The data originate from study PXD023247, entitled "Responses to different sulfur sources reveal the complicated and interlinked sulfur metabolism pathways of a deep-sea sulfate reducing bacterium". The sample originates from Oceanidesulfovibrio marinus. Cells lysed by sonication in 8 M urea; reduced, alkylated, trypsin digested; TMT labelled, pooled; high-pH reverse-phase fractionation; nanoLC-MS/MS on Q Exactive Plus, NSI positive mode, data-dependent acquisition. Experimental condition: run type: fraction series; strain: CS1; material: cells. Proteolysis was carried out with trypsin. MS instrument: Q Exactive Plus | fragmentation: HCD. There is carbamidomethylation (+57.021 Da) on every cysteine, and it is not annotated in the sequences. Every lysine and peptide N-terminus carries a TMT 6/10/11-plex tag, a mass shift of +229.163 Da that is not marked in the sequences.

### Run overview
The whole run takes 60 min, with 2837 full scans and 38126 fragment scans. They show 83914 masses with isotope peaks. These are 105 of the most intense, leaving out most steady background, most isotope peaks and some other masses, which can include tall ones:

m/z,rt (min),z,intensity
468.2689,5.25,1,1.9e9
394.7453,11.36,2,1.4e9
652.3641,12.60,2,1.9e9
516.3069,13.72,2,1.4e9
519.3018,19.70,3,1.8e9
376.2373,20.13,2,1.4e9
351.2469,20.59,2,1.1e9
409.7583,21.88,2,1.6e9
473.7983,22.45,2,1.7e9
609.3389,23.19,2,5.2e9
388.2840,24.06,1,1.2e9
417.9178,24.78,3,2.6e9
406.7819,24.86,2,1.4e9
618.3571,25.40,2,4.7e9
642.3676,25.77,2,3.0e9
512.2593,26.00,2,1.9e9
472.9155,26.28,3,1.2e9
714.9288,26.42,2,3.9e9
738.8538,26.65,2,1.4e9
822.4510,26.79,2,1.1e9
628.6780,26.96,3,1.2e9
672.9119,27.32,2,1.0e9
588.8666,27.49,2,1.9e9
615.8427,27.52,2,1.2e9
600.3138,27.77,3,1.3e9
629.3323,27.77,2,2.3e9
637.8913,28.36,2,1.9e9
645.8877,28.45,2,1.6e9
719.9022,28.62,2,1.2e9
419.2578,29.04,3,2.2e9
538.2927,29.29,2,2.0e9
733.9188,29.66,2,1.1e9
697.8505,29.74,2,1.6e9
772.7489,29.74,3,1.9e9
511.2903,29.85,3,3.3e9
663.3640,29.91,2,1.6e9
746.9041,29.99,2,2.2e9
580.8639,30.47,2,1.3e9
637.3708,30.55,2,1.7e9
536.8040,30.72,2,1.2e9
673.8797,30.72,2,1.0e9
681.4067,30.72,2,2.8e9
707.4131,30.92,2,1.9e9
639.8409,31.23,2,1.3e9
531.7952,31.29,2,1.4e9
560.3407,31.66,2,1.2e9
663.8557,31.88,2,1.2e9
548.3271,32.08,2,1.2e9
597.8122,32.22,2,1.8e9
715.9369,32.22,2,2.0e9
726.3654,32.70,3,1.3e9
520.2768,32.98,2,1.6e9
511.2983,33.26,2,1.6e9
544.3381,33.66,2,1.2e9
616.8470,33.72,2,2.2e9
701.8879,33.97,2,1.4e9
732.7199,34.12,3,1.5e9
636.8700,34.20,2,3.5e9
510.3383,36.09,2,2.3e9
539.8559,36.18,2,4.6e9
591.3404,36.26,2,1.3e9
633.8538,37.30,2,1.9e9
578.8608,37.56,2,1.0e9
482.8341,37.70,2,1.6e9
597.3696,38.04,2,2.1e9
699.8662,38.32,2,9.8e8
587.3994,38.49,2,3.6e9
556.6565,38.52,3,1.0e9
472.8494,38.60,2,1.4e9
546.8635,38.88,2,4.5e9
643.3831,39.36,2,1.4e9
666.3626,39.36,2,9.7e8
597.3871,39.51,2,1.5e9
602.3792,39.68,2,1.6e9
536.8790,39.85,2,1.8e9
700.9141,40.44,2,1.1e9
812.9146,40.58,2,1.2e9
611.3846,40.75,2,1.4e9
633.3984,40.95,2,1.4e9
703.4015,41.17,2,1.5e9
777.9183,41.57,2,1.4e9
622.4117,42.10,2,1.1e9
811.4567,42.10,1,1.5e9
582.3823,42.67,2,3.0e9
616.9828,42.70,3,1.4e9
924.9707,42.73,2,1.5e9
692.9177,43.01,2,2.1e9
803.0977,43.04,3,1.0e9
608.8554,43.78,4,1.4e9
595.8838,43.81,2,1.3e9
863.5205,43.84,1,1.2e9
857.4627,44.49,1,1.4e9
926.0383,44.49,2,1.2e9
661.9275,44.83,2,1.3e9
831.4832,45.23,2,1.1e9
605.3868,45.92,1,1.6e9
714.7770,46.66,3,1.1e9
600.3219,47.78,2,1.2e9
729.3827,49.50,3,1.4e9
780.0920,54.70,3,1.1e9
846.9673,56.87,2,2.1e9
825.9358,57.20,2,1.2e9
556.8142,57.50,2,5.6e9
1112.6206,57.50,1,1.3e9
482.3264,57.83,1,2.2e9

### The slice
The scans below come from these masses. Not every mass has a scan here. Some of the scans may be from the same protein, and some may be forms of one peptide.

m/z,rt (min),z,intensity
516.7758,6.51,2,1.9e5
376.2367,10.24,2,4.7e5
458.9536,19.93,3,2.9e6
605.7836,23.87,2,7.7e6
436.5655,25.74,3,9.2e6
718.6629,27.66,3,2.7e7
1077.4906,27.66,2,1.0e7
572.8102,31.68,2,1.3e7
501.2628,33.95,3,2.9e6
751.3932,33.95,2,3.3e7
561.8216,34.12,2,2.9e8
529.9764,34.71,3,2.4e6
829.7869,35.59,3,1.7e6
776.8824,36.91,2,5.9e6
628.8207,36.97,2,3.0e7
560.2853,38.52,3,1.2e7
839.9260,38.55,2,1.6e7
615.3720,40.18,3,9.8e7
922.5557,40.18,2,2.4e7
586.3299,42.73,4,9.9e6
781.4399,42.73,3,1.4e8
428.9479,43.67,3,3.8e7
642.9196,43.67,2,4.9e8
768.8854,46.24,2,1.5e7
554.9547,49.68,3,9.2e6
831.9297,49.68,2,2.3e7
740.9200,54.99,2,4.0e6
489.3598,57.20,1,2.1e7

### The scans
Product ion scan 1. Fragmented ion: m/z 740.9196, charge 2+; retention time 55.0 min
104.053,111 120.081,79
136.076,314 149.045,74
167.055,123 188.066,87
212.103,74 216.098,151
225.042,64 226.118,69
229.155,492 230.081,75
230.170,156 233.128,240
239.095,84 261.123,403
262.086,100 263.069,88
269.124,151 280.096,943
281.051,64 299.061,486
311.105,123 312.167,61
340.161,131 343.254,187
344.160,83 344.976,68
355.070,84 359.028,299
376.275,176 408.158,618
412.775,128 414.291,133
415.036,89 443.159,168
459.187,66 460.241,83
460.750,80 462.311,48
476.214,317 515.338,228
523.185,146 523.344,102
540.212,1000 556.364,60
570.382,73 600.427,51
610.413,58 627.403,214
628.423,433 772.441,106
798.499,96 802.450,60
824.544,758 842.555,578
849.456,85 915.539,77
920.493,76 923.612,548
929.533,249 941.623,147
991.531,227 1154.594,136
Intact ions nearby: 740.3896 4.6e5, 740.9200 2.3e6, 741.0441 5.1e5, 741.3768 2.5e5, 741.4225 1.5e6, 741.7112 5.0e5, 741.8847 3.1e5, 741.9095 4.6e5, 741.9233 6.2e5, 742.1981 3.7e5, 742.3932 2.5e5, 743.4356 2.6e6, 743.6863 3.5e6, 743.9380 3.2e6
Peak labels:
280.096 y2
443.159 y3
540.212 y4
343.254 b1
414.291 b2
515.338 b3
628.423 b4
842.555 b6
941.623 b7
216.098 y2-CH4SO
262.086 y2-H2O
263.069 y2-NH3
476.214 y4-CH4SO
523.185 y4-NH3
610.413 b4-H2O
824.544 b6-H2O
923.612 b7-H2O
600.427 a4
233.128 int. PY-CO
261.123 int. PY
311.105 int. YM(ox)
408.158 int. PYM(ox)
104.053 imm M
136.076 imm Y
230.170 tag ion
Suggested sequence: LATILTVPYM(ox)N (confident, 99%)
Protein: Ferrous iron transport protein B (feoB, A0ABX6NLI3)

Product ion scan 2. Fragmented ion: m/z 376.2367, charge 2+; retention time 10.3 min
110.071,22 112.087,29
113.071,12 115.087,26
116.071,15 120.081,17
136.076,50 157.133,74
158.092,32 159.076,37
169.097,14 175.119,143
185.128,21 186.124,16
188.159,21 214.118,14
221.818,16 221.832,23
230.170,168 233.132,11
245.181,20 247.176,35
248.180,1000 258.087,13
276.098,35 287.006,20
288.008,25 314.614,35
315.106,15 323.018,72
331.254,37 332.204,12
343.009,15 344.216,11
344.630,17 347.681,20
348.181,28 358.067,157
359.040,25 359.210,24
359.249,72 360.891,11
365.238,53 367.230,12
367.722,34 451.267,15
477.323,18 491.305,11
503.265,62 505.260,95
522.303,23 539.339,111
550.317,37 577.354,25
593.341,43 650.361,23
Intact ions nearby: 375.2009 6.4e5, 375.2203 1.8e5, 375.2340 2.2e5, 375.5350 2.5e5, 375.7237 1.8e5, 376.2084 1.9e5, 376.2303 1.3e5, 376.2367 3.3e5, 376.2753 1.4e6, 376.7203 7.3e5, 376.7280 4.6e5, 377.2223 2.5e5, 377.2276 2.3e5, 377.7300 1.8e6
Peak labels: -
Suggested sequence: unidentified

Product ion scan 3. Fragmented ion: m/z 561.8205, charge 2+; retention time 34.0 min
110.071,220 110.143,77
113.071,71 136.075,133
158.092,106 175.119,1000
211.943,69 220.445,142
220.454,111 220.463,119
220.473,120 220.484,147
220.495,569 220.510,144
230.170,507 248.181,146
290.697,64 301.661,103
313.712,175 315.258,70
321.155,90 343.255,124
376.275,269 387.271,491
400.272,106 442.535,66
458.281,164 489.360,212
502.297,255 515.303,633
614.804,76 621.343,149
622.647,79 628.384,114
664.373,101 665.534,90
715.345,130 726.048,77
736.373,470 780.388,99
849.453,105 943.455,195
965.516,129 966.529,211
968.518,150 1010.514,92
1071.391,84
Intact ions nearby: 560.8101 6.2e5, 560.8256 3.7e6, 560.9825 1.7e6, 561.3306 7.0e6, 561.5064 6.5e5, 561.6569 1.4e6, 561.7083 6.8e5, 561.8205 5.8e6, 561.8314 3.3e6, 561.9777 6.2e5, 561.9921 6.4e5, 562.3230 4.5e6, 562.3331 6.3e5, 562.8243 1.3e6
Peak labels:
175.119 y1
387.271 y3
502.297 y4
780.388 y6
343.255 b1
621.343 b3
736.373 b4
849.453 b5
158.092 y1-NH3
315.258 a1
136.075 imm Y
230.170 tag ion
Suggested sequence: IYDDLVR (probable, 95%)
Protein: Uncharacterized protein (DQK91_08525, A0A6P1ZIW0)

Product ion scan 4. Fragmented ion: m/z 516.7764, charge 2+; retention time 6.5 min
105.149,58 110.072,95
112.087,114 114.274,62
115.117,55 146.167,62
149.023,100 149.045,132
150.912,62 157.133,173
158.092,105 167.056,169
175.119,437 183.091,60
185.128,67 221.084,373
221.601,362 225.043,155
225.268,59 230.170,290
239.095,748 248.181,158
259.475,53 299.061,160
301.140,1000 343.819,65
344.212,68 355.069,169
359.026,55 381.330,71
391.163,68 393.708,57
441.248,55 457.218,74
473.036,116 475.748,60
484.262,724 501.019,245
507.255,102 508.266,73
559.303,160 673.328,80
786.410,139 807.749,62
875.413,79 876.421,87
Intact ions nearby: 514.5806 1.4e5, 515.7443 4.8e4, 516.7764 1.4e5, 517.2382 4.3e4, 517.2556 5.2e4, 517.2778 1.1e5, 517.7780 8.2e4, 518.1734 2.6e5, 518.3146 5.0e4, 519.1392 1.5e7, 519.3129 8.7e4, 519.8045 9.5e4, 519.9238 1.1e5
Peak labels: -
Suggested sequence: not identified

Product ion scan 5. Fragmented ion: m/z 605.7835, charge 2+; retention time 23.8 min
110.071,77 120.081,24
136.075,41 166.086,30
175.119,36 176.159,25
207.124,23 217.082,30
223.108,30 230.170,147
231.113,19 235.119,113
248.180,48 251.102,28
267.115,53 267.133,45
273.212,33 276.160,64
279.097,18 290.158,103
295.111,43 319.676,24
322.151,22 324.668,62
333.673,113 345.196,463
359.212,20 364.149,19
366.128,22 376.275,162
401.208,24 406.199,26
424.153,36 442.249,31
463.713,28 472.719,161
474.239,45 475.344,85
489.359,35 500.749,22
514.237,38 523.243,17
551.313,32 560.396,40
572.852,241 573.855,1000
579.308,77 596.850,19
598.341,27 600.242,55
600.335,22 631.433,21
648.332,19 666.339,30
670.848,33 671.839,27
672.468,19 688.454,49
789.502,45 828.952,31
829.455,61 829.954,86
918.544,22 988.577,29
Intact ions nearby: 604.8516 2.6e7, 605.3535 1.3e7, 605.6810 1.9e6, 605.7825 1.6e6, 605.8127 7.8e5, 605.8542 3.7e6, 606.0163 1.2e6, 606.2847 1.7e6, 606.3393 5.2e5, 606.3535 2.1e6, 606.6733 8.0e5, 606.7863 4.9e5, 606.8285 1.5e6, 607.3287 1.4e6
Peak labels:
166.086 y1
267.133 y2
345.196 b1
442.249 b2
579.308 b3
666.339 b4
333.673 b4^2+
472.719 b6^2+
523.243 b7^2+
364.149 y3-H2O
648.332 b4-H2O
324.668 b4-H2O^2+
406.199 b5-H2O^2+
463.713 b6-H2O^2+
514.237 b7-H2O^2+
551.313 a3
322.151 int. PHS
366.128 int. SYD
600.242 int. PHSYD
110.071 imm H
120.081 imm F
136.075 imm Y
230.170 tag ion
Suggested sequence: DPHSYDTF (confident, 98%)
Protein: Uncharacterized protein (DQK91_08525, A0A6P1ZIW0)

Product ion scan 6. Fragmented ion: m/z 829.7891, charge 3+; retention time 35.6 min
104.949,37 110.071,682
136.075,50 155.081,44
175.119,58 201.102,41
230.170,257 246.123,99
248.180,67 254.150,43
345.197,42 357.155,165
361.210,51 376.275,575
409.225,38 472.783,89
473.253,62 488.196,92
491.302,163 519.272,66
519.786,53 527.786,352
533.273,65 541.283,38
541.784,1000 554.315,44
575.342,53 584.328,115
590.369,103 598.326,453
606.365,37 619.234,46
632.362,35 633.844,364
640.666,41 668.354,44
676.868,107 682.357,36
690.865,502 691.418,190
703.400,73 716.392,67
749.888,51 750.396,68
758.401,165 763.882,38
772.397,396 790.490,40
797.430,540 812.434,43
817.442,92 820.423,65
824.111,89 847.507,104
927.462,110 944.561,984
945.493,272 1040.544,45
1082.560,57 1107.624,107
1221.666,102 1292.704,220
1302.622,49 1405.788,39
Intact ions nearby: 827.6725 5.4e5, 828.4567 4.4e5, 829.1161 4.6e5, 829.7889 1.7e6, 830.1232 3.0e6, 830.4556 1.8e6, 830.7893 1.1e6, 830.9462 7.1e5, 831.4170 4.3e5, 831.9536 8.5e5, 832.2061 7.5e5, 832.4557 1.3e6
Peak labels:
376.275 y1
491.302 y2
590.369 y3
691.418 y4
790.490 y5
847.507 y6
944.561 y7
472.783 y7^2+
1107.624 y8
554.315 y8^2+
1221.666 y9
1292.704 y10
1405.788 y11
361.210 b1
575.342 b3
632.362 b4
703.400 b5
817.442 b6
945.493 b7
1082.560 b8
541.784 b8^2+
598.326 b9^2+
633.844 b10^2+
690.865 b11^2+
772.397 b12^2+
533.273 b8-NH3^2+
682.357 b11-NH3^2+
763.882 b12-NH3^2+
824.111 parent-NH3^3+
155.081 int. PG
254.150 int. PGV
110.071 imm H
136.075 imm Y
230.170 tag ion
Suggested sequence: MLTGANQHIANYPGVTVDK (confident, 99%)
Protein: Ferrous iron transport protein B (feoB, A0ABX6NLI3)

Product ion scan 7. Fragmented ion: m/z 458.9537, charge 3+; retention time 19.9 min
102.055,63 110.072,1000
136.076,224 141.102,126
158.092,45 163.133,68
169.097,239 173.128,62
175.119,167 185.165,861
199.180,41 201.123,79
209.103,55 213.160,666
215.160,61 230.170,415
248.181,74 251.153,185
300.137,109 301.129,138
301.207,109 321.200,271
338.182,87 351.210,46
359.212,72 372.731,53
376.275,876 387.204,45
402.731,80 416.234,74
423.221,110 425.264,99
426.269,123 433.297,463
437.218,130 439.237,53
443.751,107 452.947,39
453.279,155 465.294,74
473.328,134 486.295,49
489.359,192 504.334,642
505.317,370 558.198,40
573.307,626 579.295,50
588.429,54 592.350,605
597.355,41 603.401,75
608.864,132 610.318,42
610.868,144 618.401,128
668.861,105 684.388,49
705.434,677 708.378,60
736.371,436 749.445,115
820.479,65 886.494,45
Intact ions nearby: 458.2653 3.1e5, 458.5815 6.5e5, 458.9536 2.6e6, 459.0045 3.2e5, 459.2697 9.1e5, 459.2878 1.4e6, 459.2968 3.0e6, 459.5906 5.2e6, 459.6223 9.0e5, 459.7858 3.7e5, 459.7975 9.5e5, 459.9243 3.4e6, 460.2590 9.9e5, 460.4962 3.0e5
Peak labels:
376.275 y1
489.359 y2
603.401 y3
251.153 b2^2+
351.210 b4^2+
886.494 b6
443.751 b6^2+
597.355 b3-NH3
684.388 b4-NH3
452.947 parent-H2O^3+
453.279 parent-NH3^3+
230.170 tag ion
Suggested sequence: RDISANIK (confident, 99%)
Protein: Small ribosomal subunit protein uS13 (rpsM, A0A6P1ZCU5)

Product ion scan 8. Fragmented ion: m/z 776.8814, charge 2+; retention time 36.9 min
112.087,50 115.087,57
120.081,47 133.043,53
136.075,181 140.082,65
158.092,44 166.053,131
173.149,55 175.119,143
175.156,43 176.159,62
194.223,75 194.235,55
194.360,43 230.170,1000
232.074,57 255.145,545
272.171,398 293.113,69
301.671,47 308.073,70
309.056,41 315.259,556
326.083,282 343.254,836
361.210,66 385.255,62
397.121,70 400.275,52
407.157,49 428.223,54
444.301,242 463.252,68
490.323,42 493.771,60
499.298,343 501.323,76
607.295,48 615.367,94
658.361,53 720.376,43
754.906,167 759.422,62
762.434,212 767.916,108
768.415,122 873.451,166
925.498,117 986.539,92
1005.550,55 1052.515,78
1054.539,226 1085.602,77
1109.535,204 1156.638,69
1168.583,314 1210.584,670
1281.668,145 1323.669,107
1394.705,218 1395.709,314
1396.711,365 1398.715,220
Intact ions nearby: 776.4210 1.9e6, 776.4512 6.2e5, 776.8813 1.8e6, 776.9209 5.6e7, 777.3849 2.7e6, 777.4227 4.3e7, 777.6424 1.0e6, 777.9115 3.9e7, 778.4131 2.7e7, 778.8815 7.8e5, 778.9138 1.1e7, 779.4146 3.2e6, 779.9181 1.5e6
Peak labels:
166.053 y1
326.083 y2
397.121 y3
658.361 b4
873.451 b6
986.539 b7
1085.602 b8
1156.638 b9
308.073 y2-H2O
133.043 imm C(cam)
230.170 tag ion
Suggested sequence: DELASQIVAACM(ox) (probable, 90%)
Protein: Ferrous iron transport protein B (feoB, A0ABX6NLI3)

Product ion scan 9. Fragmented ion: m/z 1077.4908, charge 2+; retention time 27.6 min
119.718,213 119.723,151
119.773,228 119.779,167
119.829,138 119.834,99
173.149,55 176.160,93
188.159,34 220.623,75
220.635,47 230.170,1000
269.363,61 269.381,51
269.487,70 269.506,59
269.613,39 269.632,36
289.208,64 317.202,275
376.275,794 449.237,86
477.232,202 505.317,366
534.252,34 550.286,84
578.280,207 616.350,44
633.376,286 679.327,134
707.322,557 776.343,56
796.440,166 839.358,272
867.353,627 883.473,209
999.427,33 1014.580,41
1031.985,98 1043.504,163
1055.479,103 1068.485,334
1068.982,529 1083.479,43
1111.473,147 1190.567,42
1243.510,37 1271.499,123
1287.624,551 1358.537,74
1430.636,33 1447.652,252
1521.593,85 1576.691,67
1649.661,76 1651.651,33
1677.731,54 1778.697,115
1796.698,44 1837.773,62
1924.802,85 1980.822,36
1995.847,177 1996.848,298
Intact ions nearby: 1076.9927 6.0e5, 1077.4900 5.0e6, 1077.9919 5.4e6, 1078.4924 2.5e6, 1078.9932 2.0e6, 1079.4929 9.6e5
Peak labels:
376.275 y1
505.317 y2
633.376 y3
796.440 y4
883.473 y5
1043.504 y6
1190.567 y7
1287.624 y8
1447.652 y9
1576.691 y10
1677.731 y11
1837.773 y12
317.202 b1
477.232 b2
578.280 b3
707.322 b4
867.353 b5
1111.473 b7
1271.499 b8
1358.537 b9
1521.593 b10
1649.661 b11
1778.697 b12
616.350 y3-NH3
1430.636 y9-NH3
289.208 a1
449.237 a2
550.286 a3
679.327 a4
839.358 a5
1083.479 a7
1243.510 a8
1068.485 parent-H2O^2+
1068.982 parent-NH3^2+
230.170 tag ion
Suggested sequence: SCTECPFCSYQEK (confident, 99%)
Protein: Uncharacterized protein (E8L03_04900, A0ABX6NDQ6)

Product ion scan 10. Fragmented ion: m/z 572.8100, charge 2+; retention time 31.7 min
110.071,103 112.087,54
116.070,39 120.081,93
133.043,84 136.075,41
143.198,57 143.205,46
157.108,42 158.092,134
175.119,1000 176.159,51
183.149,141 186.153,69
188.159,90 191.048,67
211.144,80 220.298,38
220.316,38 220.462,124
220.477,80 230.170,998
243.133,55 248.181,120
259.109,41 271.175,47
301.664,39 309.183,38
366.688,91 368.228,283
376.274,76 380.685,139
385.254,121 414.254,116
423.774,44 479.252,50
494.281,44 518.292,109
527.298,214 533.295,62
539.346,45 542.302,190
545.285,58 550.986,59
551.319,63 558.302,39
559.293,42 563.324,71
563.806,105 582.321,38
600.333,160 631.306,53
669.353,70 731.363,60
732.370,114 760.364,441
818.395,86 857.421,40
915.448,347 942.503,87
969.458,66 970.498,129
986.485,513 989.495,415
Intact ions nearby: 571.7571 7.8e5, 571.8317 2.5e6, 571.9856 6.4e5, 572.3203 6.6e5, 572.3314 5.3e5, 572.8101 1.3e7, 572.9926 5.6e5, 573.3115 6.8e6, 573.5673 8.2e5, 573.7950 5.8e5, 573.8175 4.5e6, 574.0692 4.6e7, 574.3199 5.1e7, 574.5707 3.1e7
Peak labels:
175.119 y1
385.254 y3
545.285 y4
731.363 y5
818.395 y6
414.254 b2
600.333 b3
760.364 b4
857.421 b5
970.498 b6
157.108 y1-H2O
158.092 y1-NH3
271.175 y2-NH3
368.228 y3-NH3
582.321 b3-H2O
732.370 a4
942.503 a6
563.806 parent-H2O^2+
112.087 imm R-NH3
133.043 imm C(cam)
230.170 tag ion
Suggested sequence: PSWCPLR (confident, 99%)
Protein: Uncharacterized protein (E8L03_04900, A0ABX6NDQ6)

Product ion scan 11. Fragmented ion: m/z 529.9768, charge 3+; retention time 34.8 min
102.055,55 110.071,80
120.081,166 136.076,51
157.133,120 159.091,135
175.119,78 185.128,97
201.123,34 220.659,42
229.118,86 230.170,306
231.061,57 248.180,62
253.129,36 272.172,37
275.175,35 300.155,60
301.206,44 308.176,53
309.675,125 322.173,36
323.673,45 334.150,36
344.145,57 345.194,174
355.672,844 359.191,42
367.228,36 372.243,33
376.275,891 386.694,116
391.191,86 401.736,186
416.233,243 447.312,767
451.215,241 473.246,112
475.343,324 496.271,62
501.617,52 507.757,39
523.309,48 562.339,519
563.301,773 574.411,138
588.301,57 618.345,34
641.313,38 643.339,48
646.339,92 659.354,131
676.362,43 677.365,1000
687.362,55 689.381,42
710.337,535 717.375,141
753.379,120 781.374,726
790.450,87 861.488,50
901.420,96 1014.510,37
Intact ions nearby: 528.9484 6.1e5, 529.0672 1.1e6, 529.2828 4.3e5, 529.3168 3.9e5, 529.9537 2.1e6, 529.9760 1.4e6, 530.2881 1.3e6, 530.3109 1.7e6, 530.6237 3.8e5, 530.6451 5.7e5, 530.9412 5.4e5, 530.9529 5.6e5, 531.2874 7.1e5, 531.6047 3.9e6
Peak labels:
376.275 y1
475.343 y2
574.411 y3
367.228 b1
496.271 b2
643.339 b3
322.173 b3^2+
386.694 b4^2+
901.420 b5
451.215 b5^2+
1014.510 b6
507.757 b6^2+
102.055 imm E
110.071 imm H
120.081 imm F
230.170 tag ion
Suggested sequence: HEFEELVVK (confident, 99%)
Protein: Zinc ribbon domain-containing protein (DQK91_09790, A0A6P1ZGN7)

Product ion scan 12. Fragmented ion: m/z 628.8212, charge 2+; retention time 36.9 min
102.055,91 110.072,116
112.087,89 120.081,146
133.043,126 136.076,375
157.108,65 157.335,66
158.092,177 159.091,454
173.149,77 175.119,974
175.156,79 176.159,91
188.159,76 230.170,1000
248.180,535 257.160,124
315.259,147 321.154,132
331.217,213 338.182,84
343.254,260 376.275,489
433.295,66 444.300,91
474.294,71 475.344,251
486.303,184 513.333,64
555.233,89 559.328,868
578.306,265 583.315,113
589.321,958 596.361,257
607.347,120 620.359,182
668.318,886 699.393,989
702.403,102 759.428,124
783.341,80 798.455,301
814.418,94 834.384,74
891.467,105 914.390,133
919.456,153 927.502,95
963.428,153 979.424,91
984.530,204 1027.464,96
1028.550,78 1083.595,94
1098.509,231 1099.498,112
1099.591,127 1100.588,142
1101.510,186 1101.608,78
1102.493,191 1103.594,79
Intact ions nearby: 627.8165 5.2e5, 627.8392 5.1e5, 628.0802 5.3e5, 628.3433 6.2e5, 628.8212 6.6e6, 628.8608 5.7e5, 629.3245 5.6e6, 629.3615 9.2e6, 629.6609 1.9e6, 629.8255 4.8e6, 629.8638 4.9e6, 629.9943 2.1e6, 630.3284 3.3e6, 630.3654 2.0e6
Peak labels:
175.119 y1
338.182 y2
555.233 y4
668.318 y5
783.341 y6
914.390 y7
343.254 b1
474.294 b2
589.321 b3
702.403 b4
759.428 b5
919.456 b6
157.108 y1-H2O
158.092 y1-NH3
321.154 y2-NH3
315.259 a1
891.467 a6
112.087 imm R-NH3
133.043 imm C(cam)
136.076 imm Y
230.170 tag ion
Suggested sequence: LMDIGCYR (confident, 99%)
Protein: Small ribosomal subunit protein uS13 (rpsM, A0A6P1ZCU5)
Looks chimeric with: TLDAPAWVR, charge 2, m/z 629.36; its peaks: b2 444.300, b3 559.328, y6 699.393, b6 798.455, y7 814.418, y8 927.502, b7 984.530, b8 1083.595

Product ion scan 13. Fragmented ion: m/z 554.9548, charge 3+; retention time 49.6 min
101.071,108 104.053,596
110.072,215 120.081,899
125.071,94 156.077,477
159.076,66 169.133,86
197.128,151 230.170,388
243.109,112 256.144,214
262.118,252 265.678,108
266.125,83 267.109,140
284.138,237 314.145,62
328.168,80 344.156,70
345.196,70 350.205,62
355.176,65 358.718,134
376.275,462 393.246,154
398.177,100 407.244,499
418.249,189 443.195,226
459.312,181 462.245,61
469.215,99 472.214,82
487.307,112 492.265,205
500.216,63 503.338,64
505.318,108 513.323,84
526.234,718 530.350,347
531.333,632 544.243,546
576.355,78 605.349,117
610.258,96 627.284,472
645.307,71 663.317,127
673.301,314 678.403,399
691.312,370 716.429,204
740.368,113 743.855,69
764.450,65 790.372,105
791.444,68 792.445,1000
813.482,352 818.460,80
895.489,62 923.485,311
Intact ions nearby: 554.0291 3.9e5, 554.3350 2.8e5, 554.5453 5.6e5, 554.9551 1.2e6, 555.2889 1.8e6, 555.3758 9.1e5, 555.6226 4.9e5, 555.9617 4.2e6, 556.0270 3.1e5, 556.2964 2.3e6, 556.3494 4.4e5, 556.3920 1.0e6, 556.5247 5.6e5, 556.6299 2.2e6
Peak labels:
156.077 y1
284.138 y2
398.177 y3
469.215 y4
526.234 y5
627.284 y6
314.145 y6^2+
740.368 y7
418.249 b2
531.333 b3
678.403 b4
792.445 b5
923.485 b6
266.125 y2-H2O
267.109 y2-NH3
610.258 y6-NH3
513.323 b3-H2O
503.338 a3
764.450 a5
895.489 a6
159.076 int. TG
243.109 int. NQ
262.118 int. FN
344.156 int. TGAN
101.071 imm Q
104.053 imm M
110.072 imm H
120.081 imm F
230.170 tag ion
Suggested sequence: STIFNMLTGANQH (confident, 99%)
Protein: Ferrous iron transport protein B (feoB, A0ABX6NLI3)

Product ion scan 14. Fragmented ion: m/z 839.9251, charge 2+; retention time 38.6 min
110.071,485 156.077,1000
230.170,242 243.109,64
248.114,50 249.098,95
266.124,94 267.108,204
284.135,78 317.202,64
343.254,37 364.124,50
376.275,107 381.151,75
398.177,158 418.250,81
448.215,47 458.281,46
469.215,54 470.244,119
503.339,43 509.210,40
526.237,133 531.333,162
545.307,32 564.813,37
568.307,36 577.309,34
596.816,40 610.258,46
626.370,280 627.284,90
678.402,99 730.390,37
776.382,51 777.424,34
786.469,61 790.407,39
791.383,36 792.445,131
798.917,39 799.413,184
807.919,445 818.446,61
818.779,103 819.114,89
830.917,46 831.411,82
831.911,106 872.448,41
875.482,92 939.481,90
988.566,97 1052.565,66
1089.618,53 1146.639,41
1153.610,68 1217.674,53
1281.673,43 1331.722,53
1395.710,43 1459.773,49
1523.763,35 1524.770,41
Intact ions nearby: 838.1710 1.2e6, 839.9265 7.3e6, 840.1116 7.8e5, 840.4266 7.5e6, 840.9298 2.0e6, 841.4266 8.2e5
Compared with scan 13, this peptide measures about 15.99 Da heavier. The peaks in common include that scan's b4, b5, y1, y2, y3, y4, y5 and y6. Shifted by that mass: that scan's b6 to 939.481.
Peak labels:
156.077 y1
284.135 y2
398.177 y3
469.215 y4
526.237 y5
627.284 y6
317.202 b1
418.250 b2
531.333 b3
678.402 b4
792.445 b5
939.481 b6
1052.565 b7
1153.610 b8
1281.673 b10
1395.710 b11
1523.763 b12
266.124 y2-H2O
267.108 y2-NH3
381.151 y3-NH3
509.210 y5-NH3
610.258 y6-NH3
875.482 b6-CH4SO
988.566 b7-CH4SO
1089.618 b8-CH4SO
1146.639 b9-CH4SO
1217.674 b10-CH4SO
1331.722 b11-CH4SO
1459.773 b12-CH4SO
503.339 a3
807.919 parent-CH4SO^2+
830.917 parent-H2O^2+
831.411 parent-NH3^2+
243.109 int. NQ
110.071 imm H
230.170 tag ion
831.911 parent-NH3^2+ isotope
1524.770 b12 isotope
Suggested sequence: STIFNM(ox)LTGANQH (confident, 99%)
Protein: Ferrous iron transport protein B (feoB, A0ABX6NLI3)

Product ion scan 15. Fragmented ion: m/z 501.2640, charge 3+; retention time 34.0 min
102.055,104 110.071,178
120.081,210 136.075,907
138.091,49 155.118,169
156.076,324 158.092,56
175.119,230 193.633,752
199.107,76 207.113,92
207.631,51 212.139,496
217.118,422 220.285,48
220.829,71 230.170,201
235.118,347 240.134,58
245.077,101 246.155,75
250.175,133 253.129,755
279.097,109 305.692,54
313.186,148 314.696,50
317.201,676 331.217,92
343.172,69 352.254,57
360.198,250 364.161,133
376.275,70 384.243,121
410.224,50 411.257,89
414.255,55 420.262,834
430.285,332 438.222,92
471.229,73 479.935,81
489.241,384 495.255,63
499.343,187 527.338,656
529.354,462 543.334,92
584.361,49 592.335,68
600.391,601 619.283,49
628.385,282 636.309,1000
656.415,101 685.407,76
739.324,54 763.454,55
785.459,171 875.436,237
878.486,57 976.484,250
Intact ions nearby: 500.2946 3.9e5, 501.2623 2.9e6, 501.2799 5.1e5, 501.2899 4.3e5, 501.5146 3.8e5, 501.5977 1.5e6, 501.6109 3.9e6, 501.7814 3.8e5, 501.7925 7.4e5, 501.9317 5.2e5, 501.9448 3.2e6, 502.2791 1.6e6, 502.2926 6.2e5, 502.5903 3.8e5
Peak labels:
156.076 y1
253.129 y2
495.255 y4
739.324 y6
331.217 b1
430.285 b2
529.354 b3
600.391 b4
763.454 b5
878.486 b6
235.118 y2-H2O
364.161 y3-H2O
102.055 imm E
110.071 imm H
136.075 imm Y
230.170 tag ion
Suggested sequence: TVVAYDELEPH (confident, 99%)
Protein: Ferrous iron transport protein B (feoB, A0ABX6NLI3)

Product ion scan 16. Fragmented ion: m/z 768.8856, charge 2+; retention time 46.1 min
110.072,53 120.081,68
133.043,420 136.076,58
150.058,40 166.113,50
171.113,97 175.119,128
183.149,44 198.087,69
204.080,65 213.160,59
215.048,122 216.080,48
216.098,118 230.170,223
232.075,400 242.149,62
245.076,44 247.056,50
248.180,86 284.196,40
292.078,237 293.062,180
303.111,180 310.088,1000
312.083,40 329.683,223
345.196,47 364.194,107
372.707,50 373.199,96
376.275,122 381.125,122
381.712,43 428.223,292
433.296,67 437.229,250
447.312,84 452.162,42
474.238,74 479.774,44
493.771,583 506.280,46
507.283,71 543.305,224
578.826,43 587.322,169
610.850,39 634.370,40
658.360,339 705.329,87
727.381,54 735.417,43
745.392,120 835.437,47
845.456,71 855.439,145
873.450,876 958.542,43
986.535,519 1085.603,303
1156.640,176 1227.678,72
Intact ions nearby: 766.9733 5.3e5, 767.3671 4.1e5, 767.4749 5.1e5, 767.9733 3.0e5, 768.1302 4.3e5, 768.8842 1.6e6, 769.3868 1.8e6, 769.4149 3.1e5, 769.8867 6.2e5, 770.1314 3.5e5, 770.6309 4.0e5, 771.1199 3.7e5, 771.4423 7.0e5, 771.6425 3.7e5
Compared with scan 8, this peptide measures about 15.99 Da lighter. Recurring here: that scan's b4, b6, b7, b8 and b9. Shifted by that mass: that scan's y1 to 150.058, y2 to 310.088, y3 to 381.125.
Peak labels:
150.058 y1
310.088 y2
381.125 y3
452.162 y4
345.196 b1
474.238 b2
587.322 b3
658.360 b4
745.392 b5
873.450 b6
986.535 b7
1085.603 b8
1156.640 b9
1227.678 b10
292.078 y2-H2O
727.381 b5-H2O
855.439 b6-H2O
845.456 a6
958.542 a7
171.113 int. VA
198.087 int. SQ-H2O
204.080 int. AC-CO
213.160 int. IV
216.098 int. SQ
232.075 int. AC
242.149 int. QI
284.196 int. IVA
303.111 int. AAC
133.043 imm C(cam)
230.170 tag ion
Suggested sequence: DELASQIVAACM (confident, 99%)
Protein: Ferrous iron transport protein B (feoB, A0ABX6NLI3)

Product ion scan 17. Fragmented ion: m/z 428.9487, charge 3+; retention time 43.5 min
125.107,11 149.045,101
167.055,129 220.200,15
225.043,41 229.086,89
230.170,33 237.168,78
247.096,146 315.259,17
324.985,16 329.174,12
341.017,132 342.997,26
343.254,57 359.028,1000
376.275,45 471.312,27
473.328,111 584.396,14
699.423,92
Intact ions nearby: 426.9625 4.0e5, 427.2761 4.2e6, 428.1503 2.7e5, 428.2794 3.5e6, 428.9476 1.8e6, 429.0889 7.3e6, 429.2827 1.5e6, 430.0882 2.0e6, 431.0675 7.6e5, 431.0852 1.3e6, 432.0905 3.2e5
Peak labels:
376.275 y1
473.328 y2
237.168 y2^2+
343.254 b1
471.312 b3
584.396 b4
699.423 b5
315.259 a1
230.170 tag ion
Suggested sequence: IAGIDLPK (confident, 99%)
Protein: Small ribosomal subunit protein uS13 (rpsM, A0A6P1ZCU5)

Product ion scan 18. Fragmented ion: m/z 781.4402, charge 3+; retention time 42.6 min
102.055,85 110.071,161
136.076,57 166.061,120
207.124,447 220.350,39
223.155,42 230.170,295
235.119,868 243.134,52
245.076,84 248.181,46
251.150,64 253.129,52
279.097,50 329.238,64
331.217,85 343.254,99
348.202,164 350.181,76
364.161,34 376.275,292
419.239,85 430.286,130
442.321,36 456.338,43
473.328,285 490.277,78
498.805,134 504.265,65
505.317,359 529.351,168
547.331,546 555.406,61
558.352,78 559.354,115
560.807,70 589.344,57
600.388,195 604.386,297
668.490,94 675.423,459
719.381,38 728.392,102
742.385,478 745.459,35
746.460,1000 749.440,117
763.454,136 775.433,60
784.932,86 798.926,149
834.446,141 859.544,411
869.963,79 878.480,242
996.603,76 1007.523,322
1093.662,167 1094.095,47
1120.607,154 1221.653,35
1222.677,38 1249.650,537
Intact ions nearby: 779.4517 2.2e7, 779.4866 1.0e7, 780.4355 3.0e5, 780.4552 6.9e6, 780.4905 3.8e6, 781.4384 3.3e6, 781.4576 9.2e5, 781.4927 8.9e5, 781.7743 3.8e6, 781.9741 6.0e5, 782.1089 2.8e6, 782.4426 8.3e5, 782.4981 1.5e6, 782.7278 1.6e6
Against scan 15, the neutral mass is about 840.53 Da heavier. Shared peaks include that scan's b1, b2, b3, b4, b5 and b6. Shifted by that mass: scan 15's y1 to 996.603 (y7 here), y2 to 1093.662 (y8 here).
Peak labels:
376.275 y1
505.317 y2
604.386 y3
675.423 y4
746.460 y5
859.544 y6
996.603 y7
498.805 y7^2+
1093.662 y8
547.331 y8^2+
331.217 b1
430.286 b2
529.351 b3
600.388 b4
763.454 b5
878.480 b6
1007.523 b7
1120.607 b8
1249.650 b9
742.385 b11^2+
798.926 b12^2+
834.446 b13^2+
869.963 b14^2+
1221.653 a9
775.433 parent-H2O^3+
207.124 int. PH-CO
223.155 int. HI-CO
235.119 int. PH
243.134 int. EL
245.076 int. DE
251.150 int. HI
279.097 int. YD
348.202 int. PHI
364.161 int. EPH
419.239 int. PHIA
490.277 int. PHIAA
589.344 int. PHIAAV
102.055 imm E
110.071 imm H
136.076 imm Y
230.170 tag ion
Suggested sequence: TVVAYDELEPHIAAVEK (confident, 99%)
Protein: Ferrous iron transport protein B (feoB, A0ABX6NLI3)

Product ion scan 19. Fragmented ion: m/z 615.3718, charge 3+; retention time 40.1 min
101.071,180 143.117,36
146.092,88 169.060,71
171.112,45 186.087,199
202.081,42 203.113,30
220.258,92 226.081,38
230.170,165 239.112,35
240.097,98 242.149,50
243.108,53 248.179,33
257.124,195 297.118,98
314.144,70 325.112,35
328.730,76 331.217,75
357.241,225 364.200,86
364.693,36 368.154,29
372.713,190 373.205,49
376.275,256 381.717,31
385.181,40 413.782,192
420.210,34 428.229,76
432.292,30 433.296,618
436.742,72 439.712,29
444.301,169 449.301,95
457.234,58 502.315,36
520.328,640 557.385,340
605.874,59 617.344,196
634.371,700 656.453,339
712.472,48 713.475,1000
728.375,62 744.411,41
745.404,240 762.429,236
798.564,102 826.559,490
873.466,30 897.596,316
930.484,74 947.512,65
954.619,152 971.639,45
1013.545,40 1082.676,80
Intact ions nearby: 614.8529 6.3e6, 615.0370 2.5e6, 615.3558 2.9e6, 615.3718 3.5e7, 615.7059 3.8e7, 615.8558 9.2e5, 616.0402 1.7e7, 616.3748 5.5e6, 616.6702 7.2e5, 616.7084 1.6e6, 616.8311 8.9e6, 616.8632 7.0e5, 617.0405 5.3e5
Peak labels:
376.275 y1
433.296 y2
520.328 y3
634.371 y4
762.429 y5
381.717 y5^2+
947.512 y7
331.217 b1
444.301 b2
557.385 b3
656.453 b4
713.475 b5
826.559 b6
897.596 b7
954.619 b8
1082.676 b9
502.315 y3-H2O
617.344 y4-NH3
745.404 y5-NH3
372.713 y5-H2O^2+
373.205 y5-NH3^2+
873.466 y6-NH3
436.742 y6-H2O^2+
930.484 y7-NH3
798.564 a6
143.117 int. GL-CO
171.112 int. GL
186.087 int. GQ
202.081 int. NS
242.149 int. GLA
243.108 int. QN
257.124 int. QQ
314.144 int. GQQ
385.181 int. AGQQ
101.071 imm Q
230.170 tag ion
Suggested sequence: TILVGLAGQQNSGK (confident, 99%)
Protein: Ferrous iron transport protein B (feoB, A0ABX6NLI3)

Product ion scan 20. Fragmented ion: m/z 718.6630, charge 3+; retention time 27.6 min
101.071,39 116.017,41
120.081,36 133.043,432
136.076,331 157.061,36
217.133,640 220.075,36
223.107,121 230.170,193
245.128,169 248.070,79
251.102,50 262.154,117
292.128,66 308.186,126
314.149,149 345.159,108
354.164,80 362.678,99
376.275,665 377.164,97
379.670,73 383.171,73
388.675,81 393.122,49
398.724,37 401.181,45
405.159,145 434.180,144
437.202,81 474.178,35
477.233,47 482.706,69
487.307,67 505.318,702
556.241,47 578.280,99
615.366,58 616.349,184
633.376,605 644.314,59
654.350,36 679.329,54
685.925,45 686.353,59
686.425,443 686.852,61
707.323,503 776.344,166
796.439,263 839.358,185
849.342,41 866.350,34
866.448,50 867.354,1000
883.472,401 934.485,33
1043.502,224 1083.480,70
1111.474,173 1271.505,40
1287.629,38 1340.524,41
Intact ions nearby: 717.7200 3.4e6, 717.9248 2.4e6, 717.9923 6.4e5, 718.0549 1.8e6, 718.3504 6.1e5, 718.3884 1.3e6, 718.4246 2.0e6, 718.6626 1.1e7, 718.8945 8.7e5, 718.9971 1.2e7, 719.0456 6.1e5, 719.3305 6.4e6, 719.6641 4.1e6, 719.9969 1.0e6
The same neutral mass as scan 9, in a different charge state and at about the same time. Recurring here: that scan's b8, y1, y2, y3, y4, y5, y6 and y8.
Peak labels:
376.275 y1
505.318 y2
633.376 y3
796.439 y4
398.724 y4^2+
883.472 y5
1043.502 y6
1287.629 y8
644.314 y8^2+
477.233 b2
578.280 b3
707.323 b4
867.354 b5
1111.474 b7
1271.505 b8
487.307 y2-H2O
615.366 y3-H2O
616.349 y3-NH3
308.186 y3-H2O^2+
866.448 y5-NH3
849.342 b5-H2O
1340.524 b9-H2O
679.329 a4
839.358 a5
1083.480 a7
217.133 int. PF-CO
220.075 int. CS-CO
223.107 int. SY-CO
245.128 int. PF
248.070 int. CS
251.102 int. SY
292.128 int. YQ
405.159 int. CPF
101.071 imm Q
120.081 imm F
133.043 imm C(cam)
136.076 imm Y
230.170 tag ion
Suggested sequence: SCTECPFCSYQEK (confident, 99%)
Protein: Uncharacterized protein (E8L03_04900, A0ABX6NDQ6)

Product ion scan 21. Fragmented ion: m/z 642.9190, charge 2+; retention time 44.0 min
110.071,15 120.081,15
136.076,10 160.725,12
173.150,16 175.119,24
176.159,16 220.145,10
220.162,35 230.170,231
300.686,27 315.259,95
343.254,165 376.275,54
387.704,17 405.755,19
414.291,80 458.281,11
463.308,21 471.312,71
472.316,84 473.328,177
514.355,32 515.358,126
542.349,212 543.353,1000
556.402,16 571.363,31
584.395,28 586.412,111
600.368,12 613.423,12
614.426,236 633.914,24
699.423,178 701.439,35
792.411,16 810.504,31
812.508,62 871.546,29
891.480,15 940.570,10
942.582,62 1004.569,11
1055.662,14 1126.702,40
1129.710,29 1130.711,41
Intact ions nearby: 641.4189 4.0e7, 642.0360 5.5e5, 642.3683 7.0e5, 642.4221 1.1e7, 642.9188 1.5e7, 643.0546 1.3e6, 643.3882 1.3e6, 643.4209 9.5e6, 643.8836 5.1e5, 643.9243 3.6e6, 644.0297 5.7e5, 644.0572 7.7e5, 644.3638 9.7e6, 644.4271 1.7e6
Same neutral mass as scan 17, at another charge and at about the same time. The peaks in common include that scan's b1, b3, b4, b5, y1 and y2.
Peak labels:
376.275 y1
473.328 y2
586.412 y3
701.439 y4
871.546 y6
942.582 y7
343.254 b1
414.291 b2
471.312 b3
584.395 b4
699.423 b5
812.508 b6
315.259 a1
556.402 a4
633.914 parent-H2O^2+
230.170 tag ion
Suggested sequence: IAGIDLPK (confident, 99%)
Protein: Small ribosomal subunit protein uS13 (rpsM, A0A6P1ZCU5)

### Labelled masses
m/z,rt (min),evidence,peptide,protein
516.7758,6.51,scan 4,unassigned,-
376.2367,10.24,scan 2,unassigned,-
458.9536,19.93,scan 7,RDISANIK,rpsM
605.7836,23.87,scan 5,DPHSYDTF,Uncharacterized protein (A0A6P1ZIW0)
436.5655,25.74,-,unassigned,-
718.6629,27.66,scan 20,SCTECPFCSYQEK,Uncharacterized protein (A0ABX6NDQ6)
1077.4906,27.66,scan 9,SCTECPFCSYQEK,Uncharacterized protein (A0ABX6NDQ6)
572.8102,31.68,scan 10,PSWCPLR,Uncharacterized protein (A0ABX6NDQ6)
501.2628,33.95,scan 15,TVVAYDELEPH,feoB
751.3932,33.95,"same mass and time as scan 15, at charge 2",TVVAYDELEPH,feoB
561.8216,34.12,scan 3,IYDDLVR,Uncharacterized protein (A0A6P1ZIW0)
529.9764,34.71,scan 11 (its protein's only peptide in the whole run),HEFEELVVK,Zinc ribbon domain-containing protein (A0A6P1ZGN7) (rests on one peptide)
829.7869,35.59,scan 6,MLTGANQHIANYPGVTVDK,feoB
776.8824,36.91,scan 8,DELASQIVAACM(ox),feoB
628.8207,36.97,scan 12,LMDIGCYR,rpsM
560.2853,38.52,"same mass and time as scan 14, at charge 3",STIFNM(ox)LTGANQH,feoB
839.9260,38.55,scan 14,STIFNM(ox)LTGANQH,feoB
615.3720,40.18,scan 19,TILVGLAGQQNSGK,feoB
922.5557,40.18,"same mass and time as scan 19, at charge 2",TILVGLAGQQNSGK,feoB
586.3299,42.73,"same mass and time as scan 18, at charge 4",TVVAYDELEPHIAAVEK,feoB
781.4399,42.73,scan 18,TVVAYDELEPHIAAVEK,feoB
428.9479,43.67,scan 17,IAGIDLPK,rpsM
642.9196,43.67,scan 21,IAGIDLPK,rpsM
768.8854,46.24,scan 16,DELASQIVAACM,feoB
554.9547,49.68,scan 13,STIFNMLTGANQH,feoB
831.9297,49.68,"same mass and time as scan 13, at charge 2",STIFNMLTGANQH,feoB
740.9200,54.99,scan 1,LATILTVPYM(ox)N,feoB
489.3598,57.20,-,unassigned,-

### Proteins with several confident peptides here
- Scans 1, 6, 8, 13, 14, 15, 16, 18 and 19: 7 peptides of Ferrous iron transport protein B (feoB, A0ABX6NLI3). These scans cover residues 6-43, 177-193, 263-274 and 439-449 of its 835 residues.
- Scans 3 and 5: 2 peptides of Uncharacterized protein (DQK91_08525, A0A6P1ZIW0). These scans cover residues 50-57 and 109-115 of its 127 residues.
- Scans 7, 12, 17 and 21: 3 peptides of Small ribosomal subunit protein uS13 (rpsM, A0A6P1ZCU5). These scans cover residues 4-11, 72-79 and 81-88 of its 123 residues.
- Scans 9, 10 and 20: 2 peptides of Uncharacterized protein (E8L03_04900, A0ABX6NDQ6). These scans cover residues 7-19 and 42-48 of its 83 residues.